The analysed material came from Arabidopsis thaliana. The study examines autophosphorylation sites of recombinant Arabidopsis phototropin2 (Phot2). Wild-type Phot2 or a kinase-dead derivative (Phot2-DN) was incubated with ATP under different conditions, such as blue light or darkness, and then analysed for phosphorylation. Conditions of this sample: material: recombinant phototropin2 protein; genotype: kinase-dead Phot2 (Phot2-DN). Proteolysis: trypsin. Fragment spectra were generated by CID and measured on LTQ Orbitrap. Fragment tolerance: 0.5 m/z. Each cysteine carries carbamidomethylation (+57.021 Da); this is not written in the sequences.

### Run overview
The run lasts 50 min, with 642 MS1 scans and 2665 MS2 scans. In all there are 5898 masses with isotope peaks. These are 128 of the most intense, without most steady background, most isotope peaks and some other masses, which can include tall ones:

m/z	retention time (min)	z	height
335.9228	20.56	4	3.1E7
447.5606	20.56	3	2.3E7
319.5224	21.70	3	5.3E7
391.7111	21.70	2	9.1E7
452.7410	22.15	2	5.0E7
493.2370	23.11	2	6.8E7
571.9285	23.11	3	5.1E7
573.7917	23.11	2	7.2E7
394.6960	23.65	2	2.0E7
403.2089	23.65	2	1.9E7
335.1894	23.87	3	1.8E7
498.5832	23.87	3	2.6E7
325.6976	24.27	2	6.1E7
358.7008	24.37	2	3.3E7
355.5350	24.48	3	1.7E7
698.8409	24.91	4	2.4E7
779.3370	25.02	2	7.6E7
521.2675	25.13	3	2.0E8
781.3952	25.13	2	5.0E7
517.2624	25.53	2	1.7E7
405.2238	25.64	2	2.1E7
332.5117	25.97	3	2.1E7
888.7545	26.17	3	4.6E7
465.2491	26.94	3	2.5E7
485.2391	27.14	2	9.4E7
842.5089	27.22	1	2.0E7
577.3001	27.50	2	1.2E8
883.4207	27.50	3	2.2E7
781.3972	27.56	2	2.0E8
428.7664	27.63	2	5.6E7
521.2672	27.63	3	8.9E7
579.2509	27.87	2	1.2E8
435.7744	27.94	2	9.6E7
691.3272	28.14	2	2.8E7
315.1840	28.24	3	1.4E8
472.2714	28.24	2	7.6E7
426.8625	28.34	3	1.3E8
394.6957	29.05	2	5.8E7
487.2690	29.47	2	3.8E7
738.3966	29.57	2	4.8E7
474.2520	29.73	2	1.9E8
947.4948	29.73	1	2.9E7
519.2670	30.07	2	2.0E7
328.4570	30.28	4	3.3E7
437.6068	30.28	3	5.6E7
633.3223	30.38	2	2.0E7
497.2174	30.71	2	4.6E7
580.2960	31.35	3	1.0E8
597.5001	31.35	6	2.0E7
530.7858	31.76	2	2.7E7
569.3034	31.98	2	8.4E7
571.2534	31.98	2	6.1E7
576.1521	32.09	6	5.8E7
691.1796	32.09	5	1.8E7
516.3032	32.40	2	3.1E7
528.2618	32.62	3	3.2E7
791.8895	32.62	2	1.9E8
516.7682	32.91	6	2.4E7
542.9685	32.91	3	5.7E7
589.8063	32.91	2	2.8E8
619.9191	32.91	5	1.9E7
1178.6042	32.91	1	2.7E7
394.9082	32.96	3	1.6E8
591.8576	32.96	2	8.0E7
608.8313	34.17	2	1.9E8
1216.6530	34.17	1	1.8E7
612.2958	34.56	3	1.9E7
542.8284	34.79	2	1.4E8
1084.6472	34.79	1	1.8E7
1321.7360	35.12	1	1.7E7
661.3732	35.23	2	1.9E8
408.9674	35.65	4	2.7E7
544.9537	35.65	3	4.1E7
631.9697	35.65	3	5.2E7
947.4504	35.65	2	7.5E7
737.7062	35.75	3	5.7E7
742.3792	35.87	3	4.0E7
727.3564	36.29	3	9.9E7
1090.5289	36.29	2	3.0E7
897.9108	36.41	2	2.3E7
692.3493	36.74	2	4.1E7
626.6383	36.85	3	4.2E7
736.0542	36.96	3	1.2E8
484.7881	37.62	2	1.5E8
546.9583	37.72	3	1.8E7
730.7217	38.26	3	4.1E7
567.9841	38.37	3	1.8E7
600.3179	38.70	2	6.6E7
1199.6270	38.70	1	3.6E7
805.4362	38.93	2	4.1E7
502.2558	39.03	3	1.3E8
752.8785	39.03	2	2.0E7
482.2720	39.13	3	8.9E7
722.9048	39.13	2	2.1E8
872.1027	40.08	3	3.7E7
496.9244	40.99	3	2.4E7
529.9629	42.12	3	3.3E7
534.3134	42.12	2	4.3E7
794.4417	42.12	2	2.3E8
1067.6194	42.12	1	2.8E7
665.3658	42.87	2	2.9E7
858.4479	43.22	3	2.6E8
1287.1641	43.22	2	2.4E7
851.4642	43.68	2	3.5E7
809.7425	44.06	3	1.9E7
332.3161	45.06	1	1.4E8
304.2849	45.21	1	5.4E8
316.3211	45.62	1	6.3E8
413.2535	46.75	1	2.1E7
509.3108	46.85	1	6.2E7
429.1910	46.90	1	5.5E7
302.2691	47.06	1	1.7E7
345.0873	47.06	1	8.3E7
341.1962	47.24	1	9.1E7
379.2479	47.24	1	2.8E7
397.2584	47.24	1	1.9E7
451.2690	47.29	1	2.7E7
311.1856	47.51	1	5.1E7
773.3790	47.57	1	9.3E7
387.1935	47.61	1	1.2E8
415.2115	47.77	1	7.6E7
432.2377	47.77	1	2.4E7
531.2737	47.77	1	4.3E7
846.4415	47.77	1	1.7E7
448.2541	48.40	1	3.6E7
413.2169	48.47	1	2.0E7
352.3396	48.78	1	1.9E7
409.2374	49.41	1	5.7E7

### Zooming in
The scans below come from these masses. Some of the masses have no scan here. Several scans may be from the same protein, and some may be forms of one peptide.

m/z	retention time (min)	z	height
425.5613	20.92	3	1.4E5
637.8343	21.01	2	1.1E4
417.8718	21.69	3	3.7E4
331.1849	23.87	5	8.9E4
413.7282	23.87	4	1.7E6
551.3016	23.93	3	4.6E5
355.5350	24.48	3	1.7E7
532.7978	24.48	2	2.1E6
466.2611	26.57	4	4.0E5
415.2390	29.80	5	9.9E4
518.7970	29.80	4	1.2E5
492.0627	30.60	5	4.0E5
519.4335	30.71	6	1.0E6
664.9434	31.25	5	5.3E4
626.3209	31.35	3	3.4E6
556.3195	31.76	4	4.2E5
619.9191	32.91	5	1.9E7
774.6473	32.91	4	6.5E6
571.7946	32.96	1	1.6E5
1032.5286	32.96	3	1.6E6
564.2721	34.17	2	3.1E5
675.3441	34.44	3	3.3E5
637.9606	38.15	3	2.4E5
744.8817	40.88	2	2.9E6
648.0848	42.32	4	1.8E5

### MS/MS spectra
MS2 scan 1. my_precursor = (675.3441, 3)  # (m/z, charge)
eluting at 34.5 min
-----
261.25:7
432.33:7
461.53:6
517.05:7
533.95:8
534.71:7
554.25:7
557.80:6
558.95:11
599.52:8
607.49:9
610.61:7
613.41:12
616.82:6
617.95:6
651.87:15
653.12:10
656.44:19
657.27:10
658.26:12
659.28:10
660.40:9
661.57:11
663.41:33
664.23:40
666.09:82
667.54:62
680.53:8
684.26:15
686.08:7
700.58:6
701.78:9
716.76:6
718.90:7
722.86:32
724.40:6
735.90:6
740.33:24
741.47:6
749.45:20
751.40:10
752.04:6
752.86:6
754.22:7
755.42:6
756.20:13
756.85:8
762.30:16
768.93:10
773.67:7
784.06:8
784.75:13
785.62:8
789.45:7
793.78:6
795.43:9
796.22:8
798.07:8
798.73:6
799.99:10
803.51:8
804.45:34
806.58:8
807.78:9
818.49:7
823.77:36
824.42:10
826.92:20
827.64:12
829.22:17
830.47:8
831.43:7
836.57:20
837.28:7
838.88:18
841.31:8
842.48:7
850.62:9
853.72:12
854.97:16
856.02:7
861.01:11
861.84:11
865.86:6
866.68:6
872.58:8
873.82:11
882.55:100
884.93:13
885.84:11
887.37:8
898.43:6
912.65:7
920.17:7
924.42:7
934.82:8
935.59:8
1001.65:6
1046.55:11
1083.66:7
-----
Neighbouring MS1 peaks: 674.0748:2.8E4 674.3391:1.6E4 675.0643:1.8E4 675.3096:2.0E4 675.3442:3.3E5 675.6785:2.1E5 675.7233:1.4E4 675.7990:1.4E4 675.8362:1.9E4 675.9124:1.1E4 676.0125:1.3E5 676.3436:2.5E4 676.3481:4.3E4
Shortlist:
#1 FIGVQLDGSDHVEPLQNR	0.99
Fragment ions: 756.20 is y6; 554.25 is y9 2+; 740.33 is y13 2+; 853.72 is y15 2+; 882.55 is y16 2+; 658.26 is b6; 837.28 is y7-H2O; 795.43 is b15-H2O 2+ or y14-H2O 2+; 804.45 is y14 2+ or b15 2+

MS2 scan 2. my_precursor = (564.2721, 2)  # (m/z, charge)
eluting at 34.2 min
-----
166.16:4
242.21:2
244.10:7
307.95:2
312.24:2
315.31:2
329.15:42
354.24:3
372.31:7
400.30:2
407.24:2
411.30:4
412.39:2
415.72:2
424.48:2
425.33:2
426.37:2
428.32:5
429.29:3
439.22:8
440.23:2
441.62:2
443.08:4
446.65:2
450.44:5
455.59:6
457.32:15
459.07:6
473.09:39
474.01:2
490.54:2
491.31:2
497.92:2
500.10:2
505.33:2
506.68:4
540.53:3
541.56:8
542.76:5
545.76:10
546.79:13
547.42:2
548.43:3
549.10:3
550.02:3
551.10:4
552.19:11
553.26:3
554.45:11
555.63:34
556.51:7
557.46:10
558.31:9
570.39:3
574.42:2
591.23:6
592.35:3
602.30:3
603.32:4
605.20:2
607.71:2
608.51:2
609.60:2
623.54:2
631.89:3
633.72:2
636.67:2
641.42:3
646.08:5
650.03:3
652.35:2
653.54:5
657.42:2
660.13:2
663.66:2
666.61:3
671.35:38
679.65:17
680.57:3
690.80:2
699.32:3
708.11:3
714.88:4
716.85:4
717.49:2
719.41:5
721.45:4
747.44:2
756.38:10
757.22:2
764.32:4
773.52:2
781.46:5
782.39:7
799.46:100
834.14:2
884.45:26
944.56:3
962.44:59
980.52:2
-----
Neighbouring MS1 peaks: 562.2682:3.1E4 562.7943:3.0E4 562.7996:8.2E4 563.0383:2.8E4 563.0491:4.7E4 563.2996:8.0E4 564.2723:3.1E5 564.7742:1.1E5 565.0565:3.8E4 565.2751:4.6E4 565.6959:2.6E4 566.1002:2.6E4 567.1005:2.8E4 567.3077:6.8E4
Shortlist:
#1 DQKGELQYF	0.99
Fragment ions: 166.16 is y1; 329.15 is y2; 457.32 is y3; 570.39 is y4; 699.32 is y5; 756.38 is y6; 884.45 is y7; 244.10 is b2; 372.31 is b3; 558.31 is b5; 671.35 is b6; 799.46 is b7; 962.44 is b8; 439.22 is y3-H2O; 354.24 is b3-H2O; 411.30 is b4-H2O; 781.46 is b7-H2O; 782.39 is b7-NH3; 944.56 is b8-H2O; 555.63 is precursor-H2O 2+; 757.22 is y6 M+1

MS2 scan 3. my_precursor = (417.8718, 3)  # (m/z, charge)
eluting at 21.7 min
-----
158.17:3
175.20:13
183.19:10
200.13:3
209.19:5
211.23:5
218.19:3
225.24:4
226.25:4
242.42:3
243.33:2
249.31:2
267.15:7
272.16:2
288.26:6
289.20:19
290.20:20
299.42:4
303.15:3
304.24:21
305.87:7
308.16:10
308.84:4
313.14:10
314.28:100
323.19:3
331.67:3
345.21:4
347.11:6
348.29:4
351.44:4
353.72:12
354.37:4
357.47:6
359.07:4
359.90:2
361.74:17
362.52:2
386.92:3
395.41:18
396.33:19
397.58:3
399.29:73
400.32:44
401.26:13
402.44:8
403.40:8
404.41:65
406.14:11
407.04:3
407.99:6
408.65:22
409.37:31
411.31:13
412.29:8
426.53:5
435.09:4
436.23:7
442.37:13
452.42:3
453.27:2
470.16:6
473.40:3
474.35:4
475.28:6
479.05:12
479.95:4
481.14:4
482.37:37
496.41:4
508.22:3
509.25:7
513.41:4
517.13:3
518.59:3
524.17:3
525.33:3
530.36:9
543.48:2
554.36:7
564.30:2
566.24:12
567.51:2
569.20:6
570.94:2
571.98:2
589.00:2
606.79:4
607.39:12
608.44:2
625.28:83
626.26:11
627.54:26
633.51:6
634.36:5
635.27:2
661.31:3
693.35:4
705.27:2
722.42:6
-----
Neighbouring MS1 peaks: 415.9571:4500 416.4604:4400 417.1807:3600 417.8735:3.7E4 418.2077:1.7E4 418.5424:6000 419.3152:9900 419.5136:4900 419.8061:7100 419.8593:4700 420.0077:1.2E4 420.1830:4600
Shortlist:
#1 GSDHVEPLQNR	0.99
Fragment ions: 175.20 is y1; 289.20 is y2; 530.36 is y4; 627.54 is y5; 314.28 is y5 2+; 625.28 is b6; 313.14 is b6 2+; 722.42 is b7; 361.74 is b7 2+; 482.37 is b9 2+; 607.39 is b6-H2O; 304.24 is b6-H2O 2+; 409.37 is b8-H2O 2+; 399.29 is y3-H2O or y10 3+; 608.44 is b6-H2O M+1; 626.26 is b6 M+1

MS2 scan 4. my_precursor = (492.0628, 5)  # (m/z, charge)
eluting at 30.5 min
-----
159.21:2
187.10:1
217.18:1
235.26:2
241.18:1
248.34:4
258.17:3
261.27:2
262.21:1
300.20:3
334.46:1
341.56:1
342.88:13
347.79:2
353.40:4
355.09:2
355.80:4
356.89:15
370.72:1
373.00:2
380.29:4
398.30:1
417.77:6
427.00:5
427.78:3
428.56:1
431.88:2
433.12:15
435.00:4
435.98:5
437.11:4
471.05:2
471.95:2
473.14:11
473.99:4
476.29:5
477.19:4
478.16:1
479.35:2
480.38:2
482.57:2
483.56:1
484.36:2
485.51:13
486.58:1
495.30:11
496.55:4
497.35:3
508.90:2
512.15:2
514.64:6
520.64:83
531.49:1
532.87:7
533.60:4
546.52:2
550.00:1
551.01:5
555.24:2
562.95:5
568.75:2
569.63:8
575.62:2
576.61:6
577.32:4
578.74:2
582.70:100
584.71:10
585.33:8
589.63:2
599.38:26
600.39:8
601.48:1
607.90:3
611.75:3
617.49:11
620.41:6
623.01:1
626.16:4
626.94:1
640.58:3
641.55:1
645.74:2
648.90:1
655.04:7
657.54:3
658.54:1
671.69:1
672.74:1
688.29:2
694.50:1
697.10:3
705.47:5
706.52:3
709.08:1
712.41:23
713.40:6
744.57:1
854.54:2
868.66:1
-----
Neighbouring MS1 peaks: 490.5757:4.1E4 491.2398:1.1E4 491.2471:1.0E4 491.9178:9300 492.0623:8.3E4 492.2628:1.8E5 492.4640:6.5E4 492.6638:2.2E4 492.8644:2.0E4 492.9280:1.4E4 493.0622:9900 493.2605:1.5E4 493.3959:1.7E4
Shortlist:
#1 TRPEDLWAAHSKPVYPLPHNK	0.99
Fragment ions: 261.27 is y2; 495.30 is y4; 705.47 is y6; 640.58 is y11 2+; 473.14 is y12 3+; 582.70 is y15 3+; 258.17 is b2; 599.38 is b5; 712.41 is b6; 356.89 is b6 2+; 485.51 is b8 2+; 584.71 is b15 3+; 520.64 is y14 3+ or b9 2+; 159.21 is imm(W); 600.39 is b5 M+1; 706.52 is y6 M+1; 713.40 is b6 M+1

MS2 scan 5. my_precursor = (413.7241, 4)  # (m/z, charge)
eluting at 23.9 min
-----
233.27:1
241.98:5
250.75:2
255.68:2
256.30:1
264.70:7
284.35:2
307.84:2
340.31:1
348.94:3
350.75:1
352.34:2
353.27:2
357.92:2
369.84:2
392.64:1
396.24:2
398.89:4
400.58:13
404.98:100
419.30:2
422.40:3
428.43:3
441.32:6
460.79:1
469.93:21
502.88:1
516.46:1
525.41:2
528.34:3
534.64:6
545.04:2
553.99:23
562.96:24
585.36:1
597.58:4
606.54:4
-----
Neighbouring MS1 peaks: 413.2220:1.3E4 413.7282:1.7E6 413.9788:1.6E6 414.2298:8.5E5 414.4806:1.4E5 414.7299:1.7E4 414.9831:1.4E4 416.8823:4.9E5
Shortlist:
#1 KIQASGETVGLHHFK	0.99
Fragment ions: 419.30 is y7 2+; 469.93 is y8 2+; 562.96 is y10 2+; 606.54 is y11 2+; 404.98 is y11 3+; 241.98 is b2; 441.32 is b4; 528.34 is b5; 553.99 is y10-H2O 2+

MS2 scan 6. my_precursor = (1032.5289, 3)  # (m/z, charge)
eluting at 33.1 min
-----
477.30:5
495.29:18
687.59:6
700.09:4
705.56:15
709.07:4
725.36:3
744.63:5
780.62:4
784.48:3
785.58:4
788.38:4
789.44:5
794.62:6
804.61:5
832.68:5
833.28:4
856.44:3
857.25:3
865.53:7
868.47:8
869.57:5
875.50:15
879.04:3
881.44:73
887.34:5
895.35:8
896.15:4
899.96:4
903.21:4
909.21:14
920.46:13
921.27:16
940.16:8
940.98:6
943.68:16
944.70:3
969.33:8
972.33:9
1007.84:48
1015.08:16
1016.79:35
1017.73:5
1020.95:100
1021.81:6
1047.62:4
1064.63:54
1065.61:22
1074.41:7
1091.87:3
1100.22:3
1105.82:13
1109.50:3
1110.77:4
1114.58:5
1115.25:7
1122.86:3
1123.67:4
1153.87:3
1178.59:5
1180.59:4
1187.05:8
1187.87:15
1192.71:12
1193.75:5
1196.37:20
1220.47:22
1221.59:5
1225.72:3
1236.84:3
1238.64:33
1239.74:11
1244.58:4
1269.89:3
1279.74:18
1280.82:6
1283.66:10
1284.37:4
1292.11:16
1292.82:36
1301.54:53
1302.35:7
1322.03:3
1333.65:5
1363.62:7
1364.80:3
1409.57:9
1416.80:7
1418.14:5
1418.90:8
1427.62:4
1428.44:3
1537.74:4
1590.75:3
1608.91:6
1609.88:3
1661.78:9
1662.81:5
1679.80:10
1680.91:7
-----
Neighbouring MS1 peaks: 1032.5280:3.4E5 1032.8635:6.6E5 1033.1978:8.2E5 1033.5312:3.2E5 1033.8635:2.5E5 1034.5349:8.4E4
Against scan 4, this peptide measures about 639.29 Da heavier. Shared peaks include scan 4's y4 and y6. Moved by the same mass: scan 4's b5 to 1238.64 (b11 here).
Shortlist:
#1 ELPDANTRPEDLWAAHSKPVYPLPHNK	0.99
Fragment ions: 495.29 is y4; 705.56 is y6; 868.47 is y7; 1064.63 is y9; 1192.71 is y10; 1279.74 is y11; 1416.80 is y12; 744.63 is y13 2+; 1100.22 is y19 2+; 881.44 is y23 3+; 1123.67 is b10; 1238.64 is b11; 1537.74 is b13; 1608.91 is b14; 1679.80 is b15; 909.21 is b16 2+; 1016.79 is b18 2+; 1114.58 is b20 2+; 1196.37 is b21 2+; 1301.54 is b23 2+; 477.30 is y4-H2O; 1047.62 is y9-NH3; 920.46 is y16-H2O 2+; 1333.65 is b12-H2O; 1590.75 is b14-H2O; 1661.78 is b15-H2O; 943.68 is b17-H2O 2+; 1105.82 is b20-H2O 2+; 1187.05 is b21-H2O 2+; 1292.11 is b23-H2O 2+; 1409.57 is b25-H2O 2+ or b25-NH3 2+; 869.57 is y7 M+1; 1065.61 is y9 M+1; 1193.75 is y10 M+1; 1239.74 is b11 M+1; 1280.82 is y11 M+1; 1609.88 is b14 M+1; 1680.91 is b15 M+1

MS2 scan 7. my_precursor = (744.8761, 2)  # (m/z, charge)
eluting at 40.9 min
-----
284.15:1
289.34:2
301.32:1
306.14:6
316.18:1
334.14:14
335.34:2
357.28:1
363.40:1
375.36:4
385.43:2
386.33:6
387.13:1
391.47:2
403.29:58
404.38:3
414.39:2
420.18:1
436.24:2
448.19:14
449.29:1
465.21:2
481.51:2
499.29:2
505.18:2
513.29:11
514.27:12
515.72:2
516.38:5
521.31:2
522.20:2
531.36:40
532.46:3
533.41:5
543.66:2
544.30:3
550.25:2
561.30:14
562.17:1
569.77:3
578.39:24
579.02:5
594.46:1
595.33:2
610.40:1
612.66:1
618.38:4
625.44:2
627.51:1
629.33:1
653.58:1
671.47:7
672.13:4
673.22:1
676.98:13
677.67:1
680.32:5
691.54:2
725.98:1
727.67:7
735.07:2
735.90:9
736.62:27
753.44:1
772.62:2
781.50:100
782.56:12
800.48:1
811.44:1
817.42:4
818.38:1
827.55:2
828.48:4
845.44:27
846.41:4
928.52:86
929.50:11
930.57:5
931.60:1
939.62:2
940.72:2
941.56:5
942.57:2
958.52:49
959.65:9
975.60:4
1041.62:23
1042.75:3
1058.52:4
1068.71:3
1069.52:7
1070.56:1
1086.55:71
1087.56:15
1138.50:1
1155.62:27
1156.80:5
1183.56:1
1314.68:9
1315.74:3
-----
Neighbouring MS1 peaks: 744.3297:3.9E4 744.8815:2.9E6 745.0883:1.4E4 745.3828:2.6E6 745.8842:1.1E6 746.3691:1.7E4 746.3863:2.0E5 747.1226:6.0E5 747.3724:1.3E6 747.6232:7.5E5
Shortlist:
#1 FWNLFHLQPMR	0.95
Fragment ions: 403.29 is y3; 531.36 is y4; 781.50 is y6; 928.52 is y7; 1041.62 is y8; 1155.62 is y9; 578.39 is y9 2+; 671.47 is y10 2+; 334.14 is b2; 448.19 is b3; 561.30 is b4; 845.44 is b6; 958.52 is b7; 1086.55 is b8; 1314.68 is b10; 513.29 is y4-H2O; 514.27 is y4-NH3; 544.30 is b4-NH3; 827.55 is b6-H2O; 828.48 is b6-NH3; 941.56 is b7-NH3; 1068.71 is b8-H2O; 1069.52 is b8-NH3; 533.41 is a4; 817.42 is a6; 735.90 is precursor-H2O 2+; 404.38 is y3 M+1; 449.29 is b3 M+1; 532.46 is y4 M+1; 562.17 is b4 M+1; 782.56 is y6 M+1; 846.41 is b6 M+1; 929.50 is y7 M+1; 942.57 is b7-NH3 M+1; 959.65 is b7 M+1; 1042.75 is y8 M+1; 1070.56 is b8-NH3 M+1; 1087.56 is b8 M+1; 1156.80 is y9 M+1; 1315.74 is b10 M+1

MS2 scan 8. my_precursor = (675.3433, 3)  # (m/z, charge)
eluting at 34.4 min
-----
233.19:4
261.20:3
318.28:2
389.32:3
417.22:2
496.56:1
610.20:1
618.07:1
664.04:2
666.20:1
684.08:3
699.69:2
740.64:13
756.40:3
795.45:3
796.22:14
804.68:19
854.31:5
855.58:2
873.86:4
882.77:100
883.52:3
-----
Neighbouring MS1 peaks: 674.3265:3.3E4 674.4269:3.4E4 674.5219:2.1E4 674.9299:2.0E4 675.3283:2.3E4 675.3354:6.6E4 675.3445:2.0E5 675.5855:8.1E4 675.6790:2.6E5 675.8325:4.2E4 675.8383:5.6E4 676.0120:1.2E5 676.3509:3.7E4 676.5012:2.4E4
Shortlist:
#1 FIGVQLDGSDHVEPLQNR	0.99
Fragment ions: 855.58 is y7; 684.08 is y12 2+; 740.64 is y13 2+; 882.77 is y16 2+; 261.20 is b2; 318.28 is b3; 699.69 is b13 2+; 233.19 is a2; 389.32 is a4; 796.22 is b15-NH3 2+ or y14-NH3 2+; 804.68 is b15 2+ or y14 2+

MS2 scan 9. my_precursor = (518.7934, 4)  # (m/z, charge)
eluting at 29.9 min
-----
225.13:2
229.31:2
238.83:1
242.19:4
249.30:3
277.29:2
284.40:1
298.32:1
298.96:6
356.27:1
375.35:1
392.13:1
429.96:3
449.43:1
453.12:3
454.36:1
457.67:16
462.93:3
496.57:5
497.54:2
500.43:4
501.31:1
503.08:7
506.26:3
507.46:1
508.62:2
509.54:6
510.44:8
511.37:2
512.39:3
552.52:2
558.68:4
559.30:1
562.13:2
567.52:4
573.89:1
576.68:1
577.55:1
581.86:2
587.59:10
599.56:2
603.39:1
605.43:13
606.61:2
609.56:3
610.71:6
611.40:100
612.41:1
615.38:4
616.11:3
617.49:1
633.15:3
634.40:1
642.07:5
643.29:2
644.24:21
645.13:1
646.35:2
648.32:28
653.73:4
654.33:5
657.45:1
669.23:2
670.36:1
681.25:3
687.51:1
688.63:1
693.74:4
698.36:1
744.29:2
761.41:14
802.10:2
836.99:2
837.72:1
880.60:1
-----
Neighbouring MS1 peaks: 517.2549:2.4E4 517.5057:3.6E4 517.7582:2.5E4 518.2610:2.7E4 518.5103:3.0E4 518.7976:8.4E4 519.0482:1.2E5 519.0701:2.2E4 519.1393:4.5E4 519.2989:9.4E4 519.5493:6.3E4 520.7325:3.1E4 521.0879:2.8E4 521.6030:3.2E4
Shortlist:
#1 IQASGETVGLHHFKPIKPL	0.99
Fragment ions: 567.52 is y5; 644.24 is y11 2+; 693.74 is y12 2+; 587.59 is y16 3+; 611.40 is y17 3+; 242.19 is b2

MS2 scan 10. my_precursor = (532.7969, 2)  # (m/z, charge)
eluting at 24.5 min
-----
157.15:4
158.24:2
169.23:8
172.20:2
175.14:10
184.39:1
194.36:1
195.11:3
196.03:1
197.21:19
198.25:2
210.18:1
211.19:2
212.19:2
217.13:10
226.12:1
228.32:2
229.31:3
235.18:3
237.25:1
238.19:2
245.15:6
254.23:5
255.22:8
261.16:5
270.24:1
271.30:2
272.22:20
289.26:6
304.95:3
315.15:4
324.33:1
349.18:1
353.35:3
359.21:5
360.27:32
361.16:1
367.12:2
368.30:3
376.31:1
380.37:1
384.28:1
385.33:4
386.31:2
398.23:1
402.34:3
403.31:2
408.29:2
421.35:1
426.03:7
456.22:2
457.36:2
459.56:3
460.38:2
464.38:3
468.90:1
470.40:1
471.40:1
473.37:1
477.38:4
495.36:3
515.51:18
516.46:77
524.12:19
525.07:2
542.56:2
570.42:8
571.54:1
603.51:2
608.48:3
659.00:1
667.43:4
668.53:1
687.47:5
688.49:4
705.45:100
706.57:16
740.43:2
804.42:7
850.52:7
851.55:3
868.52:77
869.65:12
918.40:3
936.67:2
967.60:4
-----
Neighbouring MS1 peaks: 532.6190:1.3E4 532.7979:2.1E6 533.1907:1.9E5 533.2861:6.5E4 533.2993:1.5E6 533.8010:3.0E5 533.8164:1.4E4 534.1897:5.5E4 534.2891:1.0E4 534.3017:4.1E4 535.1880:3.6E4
Relative to scan 4, this peptide measures about 1391.70 Da lighter. Recurring here: that scan's y2, y4 and y6.
Shortlist:
#1 PVYPLPHNK	0.99
Fragment ions: 261.16 is y2; 495.36 is y4; 608.48 is y5; 705.45 is y6; 353.35 is y6 2+; 868.52 is y7; 967.60 is y8; 197.21 is b2; 360.27 is b3; 570.42 is b5; 667.43 is b6; 804.42 is b7; 918.40 is b8; 687.47 is y6-H2O; 850.52 is y7-H2O; 169.23 is a2; 524.12 is precursor-H2O 2+; 361.16 is b3 M+1; 571.54 is b5 M+1; 668.53 is b6 M+1; 706.57 is y6 M+1; 869.65 is y7 M+1

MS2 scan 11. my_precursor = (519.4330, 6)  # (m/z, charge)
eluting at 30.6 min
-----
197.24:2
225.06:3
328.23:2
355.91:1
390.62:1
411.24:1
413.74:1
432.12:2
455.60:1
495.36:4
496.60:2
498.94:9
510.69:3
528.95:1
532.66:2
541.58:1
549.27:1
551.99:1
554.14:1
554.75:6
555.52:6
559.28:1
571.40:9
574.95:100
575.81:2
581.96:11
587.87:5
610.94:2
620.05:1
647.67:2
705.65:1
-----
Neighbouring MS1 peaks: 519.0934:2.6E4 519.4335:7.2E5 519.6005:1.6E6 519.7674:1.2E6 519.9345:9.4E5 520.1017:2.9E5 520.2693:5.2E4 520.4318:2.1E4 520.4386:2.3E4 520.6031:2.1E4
Shortlist:
#1 ELPDANTRPEDLW(ox)AAHSKPVYPLPHNK	0.15
#2 ELPDANTRPEDLWAAH(ox)SKPVYPLPHNK	0.05
#3 ELPDANTRP(ox)EDLWAAHSKPVYPLPHNK	0.05
#4 ELP(ox)DANTRPEDLWAAHSKPVYPLPHNK	0.05
Fragment ions (best match): 495.36 is y4; 581.96 is y15-H2O 3+; 225.06 is b2-H2O

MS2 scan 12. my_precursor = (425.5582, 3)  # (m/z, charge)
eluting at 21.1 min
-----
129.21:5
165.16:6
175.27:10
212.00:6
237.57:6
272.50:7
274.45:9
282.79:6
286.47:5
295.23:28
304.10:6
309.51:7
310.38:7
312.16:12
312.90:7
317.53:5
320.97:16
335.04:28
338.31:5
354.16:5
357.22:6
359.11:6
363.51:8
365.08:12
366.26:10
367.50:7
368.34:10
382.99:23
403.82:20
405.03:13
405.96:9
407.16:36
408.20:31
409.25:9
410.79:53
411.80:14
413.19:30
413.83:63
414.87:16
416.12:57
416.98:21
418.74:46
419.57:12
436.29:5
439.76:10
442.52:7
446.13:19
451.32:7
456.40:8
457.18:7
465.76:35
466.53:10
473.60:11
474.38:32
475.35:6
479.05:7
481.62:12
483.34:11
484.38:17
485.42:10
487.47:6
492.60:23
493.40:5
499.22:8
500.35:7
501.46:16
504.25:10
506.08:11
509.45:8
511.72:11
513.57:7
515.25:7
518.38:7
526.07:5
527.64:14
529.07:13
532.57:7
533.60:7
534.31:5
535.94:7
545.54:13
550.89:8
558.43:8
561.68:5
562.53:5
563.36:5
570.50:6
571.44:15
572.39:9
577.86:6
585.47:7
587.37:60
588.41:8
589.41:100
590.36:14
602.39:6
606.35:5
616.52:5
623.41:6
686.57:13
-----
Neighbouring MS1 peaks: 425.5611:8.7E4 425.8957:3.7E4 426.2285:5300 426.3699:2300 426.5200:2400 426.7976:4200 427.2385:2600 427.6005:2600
Shortlist:
#1 KATATNVDEAVR	0.99
Fragment ions: 175.27 is y1; 274.45 is y2; 474.38 is y4; 589.41 is y5; 587.37 is b6; 686.57 is b7; 465.76 is b9 2+; 501.46 is b10 2+; 550.89 is b11 2+; 456.40 is b5-NH3 or y4-H2O; 475.35 is y4 M+1; 588.41 is b6 M+1; 590.36 is y5 M+1

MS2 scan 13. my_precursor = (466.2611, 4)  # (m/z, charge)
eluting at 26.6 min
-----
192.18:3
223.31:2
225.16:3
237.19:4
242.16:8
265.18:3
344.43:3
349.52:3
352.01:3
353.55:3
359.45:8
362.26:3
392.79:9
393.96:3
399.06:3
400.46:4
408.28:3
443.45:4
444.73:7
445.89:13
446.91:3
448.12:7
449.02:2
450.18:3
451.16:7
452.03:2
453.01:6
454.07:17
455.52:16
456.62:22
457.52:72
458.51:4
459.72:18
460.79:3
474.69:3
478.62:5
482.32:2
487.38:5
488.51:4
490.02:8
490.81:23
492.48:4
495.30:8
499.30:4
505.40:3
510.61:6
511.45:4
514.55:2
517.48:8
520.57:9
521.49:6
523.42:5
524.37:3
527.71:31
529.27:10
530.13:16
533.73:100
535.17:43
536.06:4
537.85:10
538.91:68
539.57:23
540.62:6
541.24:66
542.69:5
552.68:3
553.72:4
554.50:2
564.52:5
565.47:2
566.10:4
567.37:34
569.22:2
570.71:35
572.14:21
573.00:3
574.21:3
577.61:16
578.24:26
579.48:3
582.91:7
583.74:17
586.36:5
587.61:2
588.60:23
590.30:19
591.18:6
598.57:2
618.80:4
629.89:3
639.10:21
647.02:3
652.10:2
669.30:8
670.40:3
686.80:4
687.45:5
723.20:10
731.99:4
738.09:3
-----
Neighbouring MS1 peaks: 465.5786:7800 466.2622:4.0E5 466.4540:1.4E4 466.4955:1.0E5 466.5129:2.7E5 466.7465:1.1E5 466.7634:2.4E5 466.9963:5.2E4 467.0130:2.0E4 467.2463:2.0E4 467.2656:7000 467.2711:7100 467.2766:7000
Against scan 9, this peptide measures about 210.13 Da lighter. The peaks in common include that scan's b2. Moved by the same mass, divided by the ion's charge: scan 9's y11 2+ to 538.91 (y9 2+ here), y12 2+ to 588.60 (y10 2+ here), y16 3+ to 517.48 (y14 3+ here), y17 3+ to 541.24 (y15 3+ here).
Shortlist:
#1 IQASGETVGLHHFKPIK	0.99
Fragment ions: 538.91 is y9 2+; 588.60 is y10 2+; 392.79 is y10 3+; 639.10 is y11 2+; 517.48 is y14 3+; 541.24 is y15 3+; 242.16 is b2; 586.36 is b6; 535.17 is b15 3+

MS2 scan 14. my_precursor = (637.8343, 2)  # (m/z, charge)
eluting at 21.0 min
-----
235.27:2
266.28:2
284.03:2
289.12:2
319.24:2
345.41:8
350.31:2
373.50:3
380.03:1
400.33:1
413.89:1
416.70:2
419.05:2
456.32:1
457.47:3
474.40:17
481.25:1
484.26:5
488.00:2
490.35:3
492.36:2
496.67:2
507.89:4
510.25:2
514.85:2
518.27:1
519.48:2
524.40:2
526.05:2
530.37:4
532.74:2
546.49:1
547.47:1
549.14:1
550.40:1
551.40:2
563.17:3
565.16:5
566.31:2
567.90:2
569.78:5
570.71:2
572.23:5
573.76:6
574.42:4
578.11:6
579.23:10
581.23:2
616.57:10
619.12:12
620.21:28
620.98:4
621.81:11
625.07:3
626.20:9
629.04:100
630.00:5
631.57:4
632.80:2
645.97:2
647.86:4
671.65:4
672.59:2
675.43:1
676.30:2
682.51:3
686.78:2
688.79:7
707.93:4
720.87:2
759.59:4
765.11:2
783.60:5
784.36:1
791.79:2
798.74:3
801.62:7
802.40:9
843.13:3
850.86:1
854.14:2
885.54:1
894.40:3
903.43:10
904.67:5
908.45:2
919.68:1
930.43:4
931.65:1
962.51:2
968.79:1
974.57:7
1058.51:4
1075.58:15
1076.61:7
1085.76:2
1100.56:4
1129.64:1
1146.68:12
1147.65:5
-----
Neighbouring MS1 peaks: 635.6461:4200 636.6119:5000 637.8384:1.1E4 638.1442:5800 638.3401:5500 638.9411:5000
Shortlist:
#1 KATATNVDEAVR	0.99
Fragment ions: 345.41 is y3; 474.40 is y4; 802.40 is y7; 903.43 is y8; 974.57 is y9; 1075.58 is y10; 1146.68 is y11; 801.62 is b8; 930.43 is b9; 1100.56 is b11; 1058.51 is y10-NH3; 783.60 is b8-H2O; 629.04 is precursor-H2O 2+; 1076.61 is y10 M+1; 1147.65 is y11 M+1

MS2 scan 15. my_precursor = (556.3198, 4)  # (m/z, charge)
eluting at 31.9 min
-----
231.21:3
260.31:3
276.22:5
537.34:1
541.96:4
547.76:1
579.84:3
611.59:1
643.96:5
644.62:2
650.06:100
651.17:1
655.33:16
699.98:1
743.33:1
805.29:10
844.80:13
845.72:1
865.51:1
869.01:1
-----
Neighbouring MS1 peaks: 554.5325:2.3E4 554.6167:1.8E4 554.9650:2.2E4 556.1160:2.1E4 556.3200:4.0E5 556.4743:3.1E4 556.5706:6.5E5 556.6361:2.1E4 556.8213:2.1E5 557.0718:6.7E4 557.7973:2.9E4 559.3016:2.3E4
Shortlist:
#1 FKPIKPLGSGDTGSVHLVELK	0.90
Fragment ions: 260.31 is y2; 541.96 is y10 2+; 805.29 is y16 2+; 579.84 is y17 3+; 276.22 is b2; 650.06 is b13 2+; 655.33 is b19 3+

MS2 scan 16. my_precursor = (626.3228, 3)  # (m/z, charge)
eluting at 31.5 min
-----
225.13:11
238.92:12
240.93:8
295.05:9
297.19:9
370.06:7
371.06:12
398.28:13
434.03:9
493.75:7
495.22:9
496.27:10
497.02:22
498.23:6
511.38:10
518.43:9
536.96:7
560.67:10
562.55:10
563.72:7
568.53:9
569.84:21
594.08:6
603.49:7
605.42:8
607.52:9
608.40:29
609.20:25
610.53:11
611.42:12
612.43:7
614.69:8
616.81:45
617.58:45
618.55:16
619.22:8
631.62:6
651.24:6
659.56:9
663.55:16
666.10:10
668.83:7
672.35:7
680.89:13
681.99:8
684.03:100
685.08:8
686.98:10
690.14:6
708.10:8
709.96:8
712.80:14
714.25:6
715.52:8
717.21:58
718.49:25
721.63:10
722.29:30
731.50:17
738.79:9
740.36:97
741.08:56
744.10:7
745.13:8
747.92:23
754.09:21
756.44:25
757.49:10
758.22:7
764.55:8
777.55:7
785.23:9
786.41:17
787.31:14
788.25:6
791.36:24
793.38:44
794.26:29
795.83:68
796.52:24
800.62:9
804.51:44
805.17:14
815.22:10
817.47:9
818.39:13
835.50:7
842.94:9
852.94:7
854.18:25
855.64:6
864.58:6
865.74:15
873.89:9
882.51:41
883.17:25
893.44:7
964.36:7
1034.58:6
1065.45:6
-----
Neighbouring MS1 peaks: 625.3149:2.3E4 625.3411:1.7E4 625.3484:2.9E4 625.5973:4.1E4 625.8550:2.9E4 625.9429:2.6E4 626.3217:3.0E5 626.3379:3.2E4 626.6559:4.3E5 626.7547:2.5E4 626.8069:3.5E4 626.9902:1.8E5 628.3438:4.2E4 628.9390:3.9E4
Relative to scan 8, the neutral mass is about 147.06 Da lighter. Shared peaks include that scan's y7, y12 2+, y13 2+ and y16 2+.
Shortlist:
#1 IGVQLDGSDHVEPLQNR	0.99
Fragment ions: 756.44 is y6; 855.64 is y7; 497.02 is y8 2+; 684.03 is y12 2+; 740.36 is y13 2+; 804.51 is y14 2+; 854.18 is y15 2+; 882.51 is y16 2+; 398.28 is b4; 511.38 is b5; 608.40 is b6-H2O; 616.81 is b12-H2O 2+; 757.49 is y6 M+1

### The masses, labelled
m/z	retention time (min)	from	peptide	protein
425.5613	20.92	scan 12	KATATNVDEAVR	PHOT2
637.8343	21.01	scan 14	KATATNVDEAVR	PHOT2
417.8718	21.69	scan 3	GSDHVEPLQNR	PHOT2
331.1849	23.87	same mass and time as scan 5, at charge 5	KIQASGETVGLHHFK	PHOT2
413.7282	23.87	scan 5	KIQASGETVGLHHFK	PHOT2
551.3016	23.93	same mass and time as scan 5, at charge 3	KIQASGETVGLHHFK	PHOT2
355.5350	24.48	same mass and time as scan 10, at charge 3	PVYPLPHNK	PHOT2
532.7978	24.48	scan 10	PVYPLPHNK	PHOT2
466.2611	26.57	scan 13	IQASGETVGLHHFKPIK	PHOT2
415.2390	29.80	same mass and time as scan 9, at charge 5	IQASGETVGLHHFKPIKPL	PHOT2
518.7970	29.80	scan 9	IQASGETVGLHHFKPIKPL	PHOT2
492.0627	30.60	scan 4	TRPEDLWAAHSKPVYPLPHNK	PHOT2
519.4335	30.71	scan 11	ELPDANTRPEDLW(ox)AAHSKPVYPLPHNK (only a guess)	PHOT2, if the peptide is right
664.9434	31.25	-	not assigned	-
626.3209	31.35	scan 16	IGVQLDGSDHVEPLQNR	PHOT2
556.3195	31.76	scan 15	FKPIKPLGSGDTGSVHLVELK	PHOT2
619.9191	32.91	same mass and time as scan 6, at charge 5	ELPDANTRPEDLWAAHSKPVYPLPHNK	PHOT2
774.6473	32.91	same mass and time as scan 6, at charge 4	ELPDANTRPEDLWAAHSKPVYPLPHNK	PHOT2
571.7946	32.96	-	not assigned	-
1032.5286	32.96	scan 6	ELPDANTRPEDLWAAHSKPVYPLPHNK	PHOT2
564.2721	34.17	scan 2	DQKGELQYF	PHOT2
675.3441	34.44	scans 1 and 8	FIGVQLDGSDHVEPLQNR	PHOT2
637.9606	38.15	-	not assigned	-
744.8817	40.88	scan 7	FWNLFHLQPMR	PHOT2 (or a close relative)
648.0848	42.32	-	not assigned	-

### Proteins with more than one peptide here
- Scans 1, 2, 3, 4, 5, 6, 7, 8, 9, 10, 12, 13, 14, 15 and 16: 13 peptides of Phototropin-2 (PHOT2, P93025). These scans cover residues 466-502, 516-554 and 564-597 of its 915 residues. 1 of the peptides could also come from a close relative. Scan 11 may belong here too.